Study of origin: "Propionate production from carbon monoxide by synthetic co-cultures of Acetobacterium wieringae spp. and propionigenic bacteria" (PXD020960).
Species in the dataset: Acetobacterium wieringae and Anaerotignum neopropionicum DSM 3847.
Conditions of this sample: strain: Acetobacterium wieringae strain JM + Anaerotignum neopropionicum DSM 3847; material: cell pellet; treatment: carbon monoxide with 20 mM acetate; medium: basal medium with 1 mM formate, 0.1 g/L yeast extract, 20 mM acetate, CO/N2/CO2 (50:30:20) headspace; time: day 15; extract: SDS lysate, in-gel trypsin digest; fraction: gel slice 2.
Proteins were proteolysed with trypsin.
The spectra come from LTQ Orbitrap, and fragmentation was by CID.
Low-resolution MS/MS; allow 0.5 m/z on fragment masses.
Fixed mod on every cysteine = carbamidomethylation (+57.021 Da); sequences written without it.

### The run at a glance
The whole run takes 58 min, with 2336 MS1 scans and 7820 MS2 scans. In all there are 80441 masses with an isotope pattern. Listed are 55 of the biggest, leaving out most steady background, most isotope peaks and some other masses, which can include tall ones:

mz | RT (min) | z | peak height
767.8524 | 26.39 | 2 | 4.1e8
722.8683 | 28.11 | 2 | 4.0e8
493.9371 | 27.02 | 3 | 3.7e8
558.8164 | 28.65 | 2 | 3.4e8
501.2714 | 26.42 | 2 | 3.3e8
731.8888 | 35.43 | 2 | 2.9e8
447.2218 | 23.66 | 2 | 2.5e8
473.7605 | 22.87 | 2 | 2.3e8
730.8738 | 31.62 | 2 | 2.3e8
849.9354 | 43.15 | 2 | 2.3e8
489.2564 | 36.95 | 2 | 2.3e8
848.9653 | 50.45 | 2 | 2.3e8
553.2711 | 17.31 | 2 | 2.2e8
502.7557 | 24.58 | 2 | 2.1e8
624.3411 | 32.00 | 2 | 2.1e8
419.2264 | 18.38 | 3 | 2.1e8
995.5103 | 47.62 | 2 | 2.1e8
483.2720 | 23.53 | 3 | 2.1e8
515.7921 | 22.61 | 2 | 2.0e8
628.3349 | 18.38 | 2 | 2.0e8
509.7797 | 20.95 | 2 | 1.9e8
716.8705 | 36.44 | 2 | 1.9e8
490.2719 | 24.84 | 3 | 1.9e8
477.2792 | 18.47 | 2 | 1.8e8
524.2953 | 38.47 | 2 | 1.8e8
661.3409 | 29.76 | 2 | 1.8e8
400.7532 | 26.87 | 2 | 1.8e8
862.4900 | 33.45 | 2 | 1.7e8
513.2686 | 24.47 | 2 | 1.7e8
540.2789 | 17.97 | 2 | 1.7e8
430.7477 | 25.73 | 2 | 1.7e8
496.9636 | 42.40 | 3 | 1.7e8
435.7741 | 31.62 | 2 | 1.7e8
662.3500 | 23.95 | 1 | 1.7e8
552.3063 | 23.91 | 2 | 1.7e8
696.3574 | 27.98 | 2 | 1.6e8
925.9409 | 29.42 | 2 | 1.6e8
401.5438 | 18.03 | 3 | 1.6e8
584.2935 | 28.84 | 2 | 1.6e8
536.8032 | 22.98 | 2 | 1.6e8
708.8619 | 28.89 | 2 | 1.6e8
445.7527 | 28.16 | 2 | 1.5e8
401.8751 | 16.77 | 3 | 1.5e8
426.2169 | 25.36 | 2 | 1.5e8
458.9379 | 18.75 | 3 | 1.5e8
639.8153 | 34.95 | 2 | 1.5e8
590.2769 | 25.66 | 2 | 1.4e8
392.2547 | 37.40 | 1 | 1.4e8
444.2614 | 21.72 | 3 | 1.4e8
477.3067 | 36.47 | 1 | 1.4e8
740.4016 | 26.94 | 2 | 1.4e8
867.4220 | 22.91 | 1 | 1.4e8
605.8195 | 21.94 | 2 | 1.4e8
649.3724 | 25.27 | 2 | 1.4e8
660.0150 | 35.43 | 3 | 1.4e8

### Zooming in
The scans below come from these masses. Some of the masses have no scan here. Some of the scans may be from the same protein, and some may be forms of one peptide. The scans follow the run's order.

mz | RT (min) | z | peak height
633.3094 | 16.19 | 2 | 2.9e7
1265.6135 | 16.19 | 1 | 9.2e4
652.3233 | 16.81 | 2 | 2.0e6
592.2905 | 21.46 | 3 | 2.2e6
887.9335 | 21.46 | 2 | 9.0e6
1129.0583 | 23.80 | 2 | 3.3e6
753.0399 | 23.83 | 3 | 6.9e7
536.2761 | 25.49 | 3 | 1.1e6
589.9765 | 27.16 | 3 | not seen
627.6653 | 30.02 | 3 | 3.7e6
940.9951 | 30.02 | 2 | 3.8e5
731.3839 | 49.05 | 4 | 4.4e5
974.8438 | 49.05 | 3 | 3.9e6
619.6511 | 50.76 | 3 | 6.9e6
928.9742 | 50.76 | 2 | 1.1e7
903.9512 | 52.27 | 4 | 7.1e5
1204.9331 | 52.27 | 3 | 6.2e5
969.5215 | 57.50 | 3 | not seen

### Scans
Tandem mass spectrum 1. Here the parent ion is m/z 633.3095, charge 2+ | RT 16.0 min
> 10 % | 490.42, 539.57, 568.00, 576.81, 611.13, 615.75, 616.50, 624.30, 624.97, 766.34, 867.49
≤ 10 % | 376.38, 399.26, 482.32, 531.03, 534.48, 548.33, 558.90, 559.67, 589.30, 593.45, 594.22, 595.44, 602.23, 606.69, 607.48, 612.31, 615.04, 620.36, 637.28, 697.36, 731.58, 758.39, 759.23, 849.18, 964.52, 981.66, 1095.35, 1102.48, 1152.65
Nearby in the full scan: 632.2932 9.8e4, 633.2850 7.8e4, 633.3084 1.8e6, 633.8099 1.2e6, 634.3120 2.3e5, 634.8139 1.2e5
Peak labels:
* 376.38 = y3
* 490.42 = y4
* 637.28 = y5
* 766.34 = y6
* 867.49 = y7
* 981.66 = y8
* 548.33 = y9^2+
* 1152.65 = y10
* 576.81 = y10^2+
* 399.26 = b4
* 620.36 = y5-NH3
* 964.52 = y8-NH3
* 539.57 = y9-H2O^2+
* 568.00 = y10-H2O^2+
* 482.32 = b5-H2O
* 758.39 = b7-H2O
* 1102.48 = b10-NH3
* 624.30 = precursor-H2O^2+
Candidate: IGNNTEFNTQK 0.99
Source protein: Flagellin (FXB42_08730, A0A5D0WNR5, Acetobacterium wieringae)

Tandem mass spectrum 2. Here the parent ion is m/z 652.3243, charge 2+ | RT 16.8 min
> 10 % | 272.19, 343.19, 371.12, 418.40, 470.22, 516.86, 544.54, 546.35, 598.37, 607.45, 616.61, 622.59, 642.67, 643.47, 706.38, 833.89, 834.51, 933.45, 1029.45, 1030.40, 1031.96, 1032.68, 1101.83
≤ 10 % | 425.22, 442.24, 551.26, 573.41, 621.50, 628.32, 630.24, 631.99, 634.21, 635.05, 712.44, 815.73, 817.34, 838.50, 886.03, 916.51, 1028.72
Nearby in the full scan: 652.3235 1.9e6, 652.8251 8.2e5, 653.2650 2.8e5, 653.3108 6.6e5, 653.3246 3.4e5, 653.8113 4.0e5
Peak labels:
* 418.40 = y3
* 546.35 = y4
* 706.38 = y5
* 834.51 = y6
* 933.45 = y7
* 1032.68 = y8
* 516.86 = y8^2+
* 573.41 = y9^2+
* 272.19 = b3
* 371.12 = b4
* 470.22 = b5
* 598.37 = b6
* 817.34 = y6-NH3
* 916.51 = y7-NH3
* 343.19 = a4
* 442.24 = a5
* 643.47 = precursor-H2O^2+
Candidate: TGIVVQCQNER 0.99
Source protein: Peptide chain release factor 2 (prfB, A0ABY6HJD3, Acetobacterium wieringae)

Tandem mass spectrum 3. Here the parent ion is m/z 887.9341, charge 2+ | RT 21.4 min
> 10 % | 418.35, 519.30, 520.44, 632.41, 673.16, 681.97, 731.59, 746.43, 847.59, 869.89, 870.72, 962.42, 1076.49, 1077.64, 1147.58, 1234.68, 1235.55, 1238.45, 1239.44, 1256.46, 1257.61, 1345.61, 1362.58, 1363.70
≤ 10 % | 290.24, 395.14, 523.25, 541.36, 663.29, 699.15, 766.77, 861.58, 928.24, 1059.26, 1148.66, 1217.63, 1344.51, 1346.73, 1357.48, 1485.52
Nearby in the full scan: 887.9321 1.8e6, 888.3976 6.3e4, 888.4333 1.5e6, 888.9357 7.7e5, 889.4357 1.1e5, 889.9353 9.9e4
Peak labels:
* 290.24 = y2
* 418.35 = y3
* 519.30 = y4
* 632.41 = y5
* 746.43 = y6
* 847.59 = y7
* 962.42 = y8
* 1076.49 = y9
* 1147.58 = y10
* 1234.68 = y11
* 1362.58 = y12
* 681.97 = y12^2+
* 731.59 = y13^2+
* 766.77 = y14^2+
* 541.36 = b5
* 928.24 = b9
* 1256.46 = b12
* 1357.48 = b13
* 1485.52 = b14
* 1217.63 = y11-NH3
* 1344.51 = y12-H2O
* 1345.61 = y12-NH3
* 395.14 = b4-H2O
* 523.25 = b5-H2O
* 520.44 = y4 13C
* 1077.64 = y9 13C
* 1148.66 = y10 13C
* 1235.55 = y11 13C
* 1257.61 = b12 13C
* 1346.73 = y12-NH3 13C
* 1363.70 = y12 13C
Candidate: ELAVQSANDTNITQDR 0.99
Source protein: Flagellin (FXB42_08730, A0A5D0WNR5, Acetobacterium wieringae)

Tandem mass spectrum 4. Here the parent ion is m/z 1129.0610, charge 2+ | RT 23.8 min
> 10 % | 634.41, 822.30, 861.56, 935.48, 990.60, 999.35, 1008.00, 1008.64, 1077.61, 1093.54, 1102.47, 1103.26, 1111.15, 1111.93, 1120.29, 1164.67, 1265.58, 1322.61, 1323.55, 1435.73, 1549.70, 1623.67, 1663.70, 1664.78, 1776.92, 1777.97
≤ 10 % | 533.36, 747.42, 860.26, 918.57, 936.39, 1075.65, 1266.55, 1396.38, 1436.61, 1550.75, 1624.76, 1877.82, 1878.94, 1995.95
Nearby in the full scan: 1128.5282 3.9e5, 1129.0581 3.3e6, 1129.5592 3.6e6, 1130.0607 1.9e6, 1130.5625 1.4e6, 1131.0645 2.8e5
Peak labels:
* 533.36 = y5
* 634.41 = y6
* 747.42 = y7
* 861.56 = y8
* 990.60 = y9
* 1077.61 = y10
* 1164.67 = y11
* 1265.58 = y12
* 1322.61 = y13
* 1435.73 = y14
* 1549.70 = y15
* 1663.70 = y16
* 1776.92 = y17
* 1877.82 = y18
* 1008.00 = y19^2+
* 822.30 = b7
* 935.48 = b8
* 1093.54 = b10
* 1623.67 = b15
* 1995.95 = b19
* 918.57 = b8-NH3
* 1075.65 = b10-H2O
* 1120.29 = precursor-H2O^2+
* 936.39 = b8 13C
* 1266.55 = y12 13C
* 1323.55 = y13 13C
* 1436.61 = y14 13C
* 1550.75 = y15 13C
* 1624.76 = b15 13C
* 1664.78 = y16 13C
* 1777.97 = y17 13C
* 1878.94 = y18 13C
Candidate: LEHTINNLGTSSENLTAAESR 0.99
Source protein: Flagellin (FXB42_08730, A0A5D0WNR5, Acetobacterium wieringae)

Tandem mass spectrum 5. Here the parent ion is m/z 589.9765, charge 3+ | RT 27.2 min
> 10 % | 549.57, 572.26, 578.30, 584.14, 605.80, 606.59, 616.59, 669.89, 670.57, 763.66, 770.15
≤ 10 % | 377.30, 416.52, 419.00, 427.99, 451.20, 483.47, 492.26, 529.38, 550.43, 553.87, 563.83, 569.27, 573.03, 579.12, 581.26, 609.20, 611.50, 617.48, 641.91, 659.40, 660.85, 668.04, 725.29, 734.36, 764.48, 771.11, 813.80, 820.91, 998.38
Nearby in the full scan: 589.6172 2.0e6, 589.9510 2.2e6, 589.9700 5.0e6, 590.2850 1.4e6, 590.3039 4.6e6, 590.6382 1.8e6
Peak labels:
* 416.52 = y3
* 529.38 = y4
* 616.59 = y5
* 549.57 = y9^2+
* 605.80 = y10^2+
* 669.89 = y12^2+
* 770.15 = y14^2+
* 668.04 = b13-H2O^2+
* 584.14 = precursor-H2O^3+
* 617.48 = y5 13C
Candidate: QTAEGALNETHSILQR 0.90
Source protein: Flagellin (FXB42_08730, A0A5D0WNR5, Acetobacterium wieringae)

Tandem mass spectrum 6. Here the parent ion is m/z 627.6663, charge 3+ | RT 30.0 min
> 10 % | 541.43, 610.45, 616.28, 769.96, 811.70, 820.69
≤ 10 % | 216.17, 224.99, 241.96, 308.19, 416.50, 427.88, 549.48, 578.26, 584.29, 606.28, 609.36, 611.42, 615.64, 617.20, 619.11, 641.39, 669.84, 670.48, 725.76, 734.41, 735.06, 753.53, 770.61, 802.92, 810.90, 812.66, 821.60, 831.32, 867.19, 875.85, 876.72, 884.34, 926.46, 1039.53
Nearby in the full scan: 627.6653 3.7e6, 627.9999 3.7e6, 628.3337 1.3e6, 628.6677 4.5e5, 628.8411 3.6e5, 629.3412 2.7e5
Relative to scan 5, this peptide measures about 113.07 Da heavier. The peaks in common include that scan's y5, y9^2+, y12^2+ and y14^2+.
Peak labels:
* 616.28 = y5
* 549.48 = y9^2+
* 669.84 = y12^2+
* 734.41 = y13^2+
* 769.96 = y14^2+
* 820.69 = y15^2+
* 241.96 = b2
* 811.70 = y15-H2O^2+
* 617.20 = y5 13C
Candidate: LQTAEGALNETHSILQR 0.99
Source protein: Flagellin (FXB42_08730, A0A5D0WNR5, Acetobacterium wieringae)

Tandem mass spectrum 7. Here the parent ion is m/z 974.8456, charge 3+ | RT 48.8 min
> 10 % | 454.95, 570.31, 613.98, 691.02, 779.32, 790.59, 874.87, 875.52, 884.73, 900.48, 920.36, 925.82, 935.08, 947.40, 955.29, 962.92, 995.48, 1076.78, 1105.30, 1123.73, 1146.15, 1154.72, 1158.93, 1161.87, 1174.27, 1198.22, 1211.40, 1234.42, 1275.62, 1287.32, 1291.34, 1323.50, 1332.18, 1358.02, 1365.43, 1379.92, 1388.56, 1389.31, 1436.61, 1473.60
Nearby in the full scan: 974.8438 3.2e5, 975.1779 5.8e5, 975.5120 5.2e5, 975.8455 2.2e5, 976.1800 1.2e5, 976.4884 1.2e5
Peak labels:
* 613.98 = y5
* 995.48 = y9
* 1365.43 = y12
* 1436.61 = y13
* 454.95 = b4
* 1174.27 = b11
* 1287.32 = b12
* 779.32 = b15^2+
* 900.48 = b17^2+
* 1076.78 = b20^2+
* 1154.72 = b22^2+
* 1211.40 = b23^2+
* 1275.62 = b24^2+
* 1332.18 = b25^2+
* 1388.56 = b26^2+
* 1234.42 = y11-NH3
* 955.29 = b18-H2O^2+
* 1105.30 = b21^2+ or y10-H2O
* 1323.50 = b25-H2O^2+ or b25-NH3^2+
Candidate: NNILSQAAQSM[Oxidation]LAQANQQPQGVLQLLQ 0.90
Source protein: Flagellin (FXB42_08730, A0A5D0WNR5, Acetobacterium wieringae)

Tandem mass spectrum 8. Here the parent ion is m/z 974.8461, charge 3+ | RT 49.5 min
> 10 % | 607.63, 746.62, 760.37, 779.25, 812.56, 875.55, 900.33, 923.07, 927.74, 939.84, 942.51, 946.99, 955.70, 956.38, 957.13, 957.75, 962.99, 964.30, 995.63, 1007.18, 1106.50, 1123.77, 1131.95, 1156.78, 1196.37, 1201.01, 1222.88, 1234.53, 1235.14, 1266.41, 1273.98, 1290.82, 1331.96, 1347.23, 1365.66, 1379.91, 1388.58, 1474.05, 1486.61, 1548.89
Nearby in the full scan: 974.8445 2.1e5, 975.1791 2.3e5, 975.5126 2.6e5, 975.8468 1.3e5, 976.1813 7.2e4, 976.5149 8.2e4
The same precursor as scan 7. Recurring here: that scan's b15^2+, b17^2+, b25^2+, b26^2+, y9 and y12.
Peak labels:
* 995.63 = y9
* 1123.77 = y10
* 1365.66 = y12
* 812.56 = b8
* 1486.61 = b14
* 779.25 = b15^2+
* 900.33 = b17^2+
* 964.30 = b18^2+
* 1331.96 = b25^2+
* 1388.58 = b26^2+
* 1106.50 = y10-NH3
* 955.70 = b18-H2O^2+
* 1379.91 = b26-H2O^2+
Candidate: NNILSQAAQSM[Oxidation]LAQANQQPQGVLQLLQ 0.60
Source protein: Flagellin (FXB42_08730, A0A5D0WNR5, Acetobacterium wieringae), if the peptide is right

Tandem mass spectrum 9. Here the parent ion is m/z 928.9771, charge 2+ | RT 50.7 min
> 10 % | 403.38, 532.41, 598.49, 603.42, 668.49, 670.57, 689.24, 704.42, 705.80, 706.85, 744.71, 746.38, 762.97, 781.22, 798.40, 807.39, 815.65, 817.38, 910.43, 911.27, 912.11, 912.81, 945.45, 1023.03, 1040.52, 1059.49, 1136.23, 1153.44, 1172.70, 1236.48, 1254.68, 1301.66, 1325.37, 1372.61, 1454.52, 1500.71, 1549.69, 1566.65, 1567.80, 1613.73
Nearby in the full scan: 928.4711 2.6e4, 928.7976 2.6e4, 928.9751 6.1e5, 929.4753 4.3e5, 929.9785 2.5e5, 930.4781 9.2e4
Peak labels:
* 403.38 = y3
* 532.41 = y4
* 603.42 = y5
* 704.42 = y6
* 817.38 = y7
* 945.45 = y8
* 1059.49 = y9
* 1172.70 = y10
* 1301.66 = y11
* 1372.61 = y12
* 1500.71 = y13
* 1613.73 = y14
* 807.39 = y14^2+
* 798.40 = b7
* 1040.52 = b9
* 1153.44 = b10
* 1254.68 = b11
* 1454.52 = b13
* 1567.80 = b14
* 668.49 = b6-NH3
* 781.22 = b7-NH3
* 1236.48 = b11-H2O
* 1549.69 = b14-H2O
Candidate: NEIQAEINQLTAEIDR 0.99
Source protein: Flagellin (FXB42_08730, A0A5D0WNR5, Acetobacterium wieringae)

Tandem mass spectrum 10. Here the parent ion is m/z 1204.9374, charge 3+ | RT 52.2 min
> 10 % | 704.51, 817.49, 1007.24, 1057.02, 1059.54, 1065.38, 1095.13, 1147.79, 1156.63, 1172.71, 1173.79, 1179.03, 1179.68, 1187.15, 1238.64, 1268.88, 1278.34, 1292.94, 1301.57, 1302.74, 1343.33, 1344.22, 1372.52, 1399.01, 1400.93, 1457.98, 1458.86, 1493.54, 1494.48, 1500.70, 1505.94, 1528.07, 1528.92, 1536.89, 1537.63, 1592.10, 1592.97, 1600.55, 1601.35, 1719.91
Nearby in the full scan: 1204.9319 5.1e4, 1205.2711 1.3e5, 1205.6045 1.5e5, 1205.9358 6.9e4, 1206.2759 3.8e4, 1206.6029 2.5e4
Compared with scan 9, this peptide measures about 1755.85 Da heavier. The peaks in common include scan 9's y6, y7, y9, y10, y11, y12 and y13.
Peak labels:
* 704.51 = y6
* 817.49 = y7
* 1059.54 = y9
* 1172.71 = y10
* 1301.57 = y11
* 1372.52 = y12
* 1500.70 = y13
* 1007.24 = y17^2+
* 1179.03 = y20^2+
* 1292.94 = y22^2+
* 1343.33 = y23^2+
* 1400.93 = y24^2+
* 1457.98 = y25^2+
* 1493.54 = y26^2+
* 1536.89 = y27^2+
* 1057.02 = b19^2+
* 1156.63 = b21^2+
* 1399.01 = b25^2+
* 1505.94 = b27^2+
* 1719.91 = b31^2+
* 1238.64 = b12-H2O
* 1147.79 = b21-H2O^2+
* 1600.55 = b15 or y28^2+
* 1173.79 = y10 13C
* 1302.74 = y11 13C
Candidate: ELAVQSANDTNITQDRNEIQAEINQLTAEIDR 0.99
Source protein: Flagellin (FXB42_08730, A0A5D0WNR5, Acetobacterium wieringae)

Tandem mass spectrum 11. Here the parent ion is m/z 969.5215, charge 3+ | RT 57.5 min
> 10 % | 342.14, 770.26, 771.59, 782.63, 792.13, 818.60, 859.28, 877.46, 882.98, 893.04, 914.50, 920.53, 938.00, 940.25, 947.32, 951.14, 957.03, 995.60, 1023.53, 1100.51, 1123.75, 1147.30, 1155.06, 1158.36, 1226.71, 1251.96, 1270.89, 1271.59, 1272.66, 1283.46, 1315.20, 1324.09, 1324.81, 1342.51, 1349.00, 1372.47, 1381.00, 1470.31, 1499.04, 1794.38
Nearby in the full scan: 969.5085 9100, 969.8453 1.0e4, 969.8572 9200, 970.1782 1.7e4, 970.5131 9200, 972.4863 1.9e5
Compared with scan 7, this peptide measures about 15.97 Da lighter. The peaks in common include scan 7's y9. Moved by the same mass, divided by the ion's charge: that scan's b11 to 1158.36, b12 to 1271.59, b15^2+ to 771.59, b25^2+ to 1324.09, b26^2+ to 1381.00.
Peak labels:
* 770.26 = y7
* 995.60 = y9
* 1123.75 = y10
* 342.14 = b3
* 940.25 = b9
* 1158.36 = b11
* 1271.59 = b12
* 1342.51 = b13
* 771.59 = b15^2+
* 1147.30 = b22^2+
* 1324.09 = b25^2+
* 1381.00 = b26^2+
* 947.32 = b18-H2O^2+
* 1315.20 = b25-H2O^2+
* 1272.66 = b12 13C
Candidate: NNILSQAAQSMLAQANQQPQGVLQLLQ 0.90
Source protein: Flagellin (FXB42_08730, A0A5D0WNR5, Acetobacterium wieringae)

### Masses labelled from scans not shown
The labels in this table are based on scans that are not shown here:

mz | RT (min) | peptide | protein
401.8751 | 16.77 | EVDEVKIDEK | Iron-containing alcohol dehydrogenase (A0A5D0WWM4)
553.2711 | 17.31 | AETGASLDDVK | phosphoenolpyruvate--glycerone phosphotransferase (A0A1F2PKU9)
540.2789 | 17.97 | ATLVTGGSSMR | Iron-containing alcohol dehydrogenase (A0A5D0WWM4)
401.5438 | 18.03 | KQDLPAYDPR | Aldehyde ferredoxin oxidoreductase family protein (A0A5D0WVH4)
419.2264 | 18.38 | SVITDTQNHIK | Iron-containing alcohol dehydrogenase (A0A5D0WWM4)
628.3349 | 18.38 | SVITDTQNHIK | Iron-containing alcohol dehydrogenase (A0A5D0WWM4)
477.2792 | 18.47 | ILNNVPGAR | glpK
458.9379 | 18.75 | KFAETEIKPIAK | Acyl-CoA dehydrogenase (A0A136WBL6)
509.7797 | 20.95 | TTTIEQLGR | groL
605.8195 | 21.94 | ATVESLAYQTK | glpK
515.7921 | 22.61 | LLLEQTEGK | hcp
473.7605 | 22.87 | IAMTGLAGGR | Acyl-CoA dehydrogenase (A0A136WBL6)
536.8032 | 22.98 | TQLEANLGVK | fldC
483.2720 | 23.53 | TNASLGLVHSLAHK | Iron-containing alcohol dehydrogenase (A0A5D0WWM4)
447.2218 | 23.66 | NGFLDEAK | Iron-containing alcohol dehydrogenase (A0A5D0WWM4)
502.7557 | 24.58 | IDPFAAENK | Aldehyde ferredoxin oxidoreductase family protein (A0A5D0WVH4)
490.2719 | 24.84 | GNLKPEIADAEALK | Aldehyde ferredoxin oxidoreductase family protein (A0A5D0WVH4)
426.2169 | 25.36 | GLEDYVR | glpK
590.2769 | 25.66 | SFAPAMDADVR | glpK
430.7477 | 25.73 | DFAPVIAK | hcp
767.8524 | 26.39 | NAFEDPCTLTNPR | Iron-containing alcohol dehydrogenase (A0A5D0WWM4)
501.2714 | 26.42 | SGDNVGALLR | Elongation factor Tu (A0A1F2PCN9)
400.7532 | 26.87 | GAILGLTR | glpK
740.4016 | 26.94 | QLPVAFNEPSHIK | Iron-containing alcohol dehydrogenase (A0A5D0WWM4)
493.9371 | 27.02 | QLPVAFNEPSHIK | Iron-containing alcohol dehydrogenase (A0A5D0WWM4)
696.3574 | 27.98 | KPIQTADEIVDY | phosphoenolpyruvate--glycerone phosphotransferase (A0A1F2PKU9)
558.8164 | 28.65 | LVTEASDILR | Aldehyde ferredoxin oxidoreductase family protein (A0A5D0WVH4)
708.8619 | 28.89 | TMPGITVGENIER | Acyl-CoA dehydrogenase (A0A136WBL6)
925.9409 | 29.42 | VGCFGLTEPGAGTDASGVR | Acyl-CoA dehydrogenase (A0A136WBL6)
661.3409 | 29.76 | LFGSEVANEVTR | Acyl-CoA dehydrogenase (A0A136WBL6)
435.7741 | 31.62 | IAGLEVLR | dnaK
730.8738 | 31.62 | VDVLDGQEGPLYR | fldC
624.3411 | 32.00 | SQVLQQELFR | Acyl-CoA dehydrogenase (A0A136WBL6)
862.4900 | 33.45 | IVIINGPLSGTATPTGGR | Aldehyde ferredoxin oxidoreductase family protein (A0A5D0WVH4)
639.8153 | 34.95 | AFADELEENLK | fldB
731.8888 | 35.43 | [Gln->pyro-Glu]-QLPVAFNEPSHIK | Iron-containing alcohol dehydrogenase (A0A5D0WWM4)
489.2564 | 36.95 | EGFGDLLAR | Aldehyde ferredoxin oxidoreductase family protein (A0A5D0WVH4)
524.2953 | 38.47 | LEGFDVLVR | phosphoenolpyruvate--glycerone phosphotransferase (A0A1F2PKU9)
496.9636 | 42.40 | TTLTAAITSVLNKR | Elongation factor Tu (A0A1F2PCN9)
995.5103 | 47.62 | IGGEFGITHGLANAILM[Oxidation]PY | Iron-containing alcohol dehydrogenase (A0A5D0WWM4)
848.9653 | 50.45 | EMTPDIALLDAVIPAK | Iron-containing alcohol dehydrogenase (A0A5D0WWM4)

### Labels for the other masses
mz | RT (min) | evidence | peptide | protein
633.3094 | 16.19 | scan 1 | IGNNTEFNTQK | Flagellin (A0A5D0WNR5)
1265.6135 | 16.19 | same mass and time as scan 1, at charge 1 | IGNNTEFNTQK | Flagellin (A0A5D0WNR5)
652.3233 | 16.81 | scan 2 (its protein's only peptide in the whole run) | TGIVVQCQNER | prfB (rests on one peptide)
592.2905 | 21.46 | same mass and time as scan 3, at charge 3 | ELAVQSANDTNITQDR | Flagellin (A0A5D0WNR5)
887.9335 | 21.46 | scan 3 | ELAVQSANDTNITQDR | Flagellin (A0A5D0WNR5)
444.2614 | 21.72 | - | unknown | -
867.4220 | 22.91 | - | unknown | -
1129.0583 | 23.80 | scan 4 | LEHTINNLGTSSENLTAAESR | Flagellin (A0A5D0WNR5)
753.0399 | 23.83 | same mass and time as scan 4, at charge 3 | LEHTINNLGTSSENLTAAESR | Flagellin (A0A5D0WNR5)
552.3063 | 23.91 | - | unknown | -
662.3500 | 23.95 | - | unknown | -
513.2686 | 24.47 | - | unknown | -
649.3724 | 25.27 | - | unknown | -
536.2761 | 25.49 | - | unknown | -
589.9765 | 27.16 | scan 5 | QTAEGALNETHSILQR | Flagellin (A0A5D0WNR5)
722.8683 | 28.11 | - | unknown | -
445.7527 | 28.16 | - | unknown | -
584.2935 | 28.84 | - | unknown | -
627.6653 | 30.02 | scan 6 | LQTAEGALNETHSILQR | Flagellin (A0A5D0WNR5)
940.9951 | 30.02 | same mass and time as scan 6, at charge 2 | LQTAEGALNETHSILQR | Flagellin (A0A5D0WNR5)
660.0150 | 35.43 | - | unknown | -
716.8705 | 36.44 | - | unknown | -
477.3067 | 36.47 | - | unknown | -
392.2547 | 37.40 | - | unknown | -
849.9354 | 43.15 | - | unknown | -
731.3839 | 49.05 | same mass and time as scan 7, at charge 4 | NNILSQAAQSM[Oxidation]LAQANQQPQGVLQLLQ | Flagellin (A0A5D0WNR5)
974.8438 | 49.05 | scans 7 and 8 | NNILSQAAQSM[Oxidation]LAQANQQPQGVLQLLQ | Flagellin (A0A5D0WNR5)
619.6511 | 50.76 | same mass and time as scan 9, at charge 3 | NEIQAEINQLTAEIDR | Flagellin (A0A5D0WNR5)
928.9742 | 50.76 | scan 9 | NEIQAEINQLTAEIDR | Flagellin (A0A5D0WNR5)
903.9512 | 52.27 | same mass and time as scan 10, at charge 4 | ELAVQSANDTNITQDRNEIQAEINQLTAEIDR | Flagellin (A0A5D0WNR5)
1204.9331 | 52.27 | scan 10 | ELAVQSANDTNITQDRNEIQAEINQLTAEIDR | Flagellin (A0A5D0WNR5)
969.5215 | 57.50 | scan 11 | NNILSQAAQSMLAQANQQPQGVLQLLQ | Flagellin (A0A5D0WNR5)

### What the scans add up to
- Scans 1, 3, 4, 5, 6, 7, 9, 10 and 11: 8 peptides of Flagellin (FXB42_08730, A0A5D0WNR5, Acetobacterium wieringae). These scans cover residues 73-89, 92-134, 297-317 and 333-359 of its 359 residues. Scan 8 may belong here too.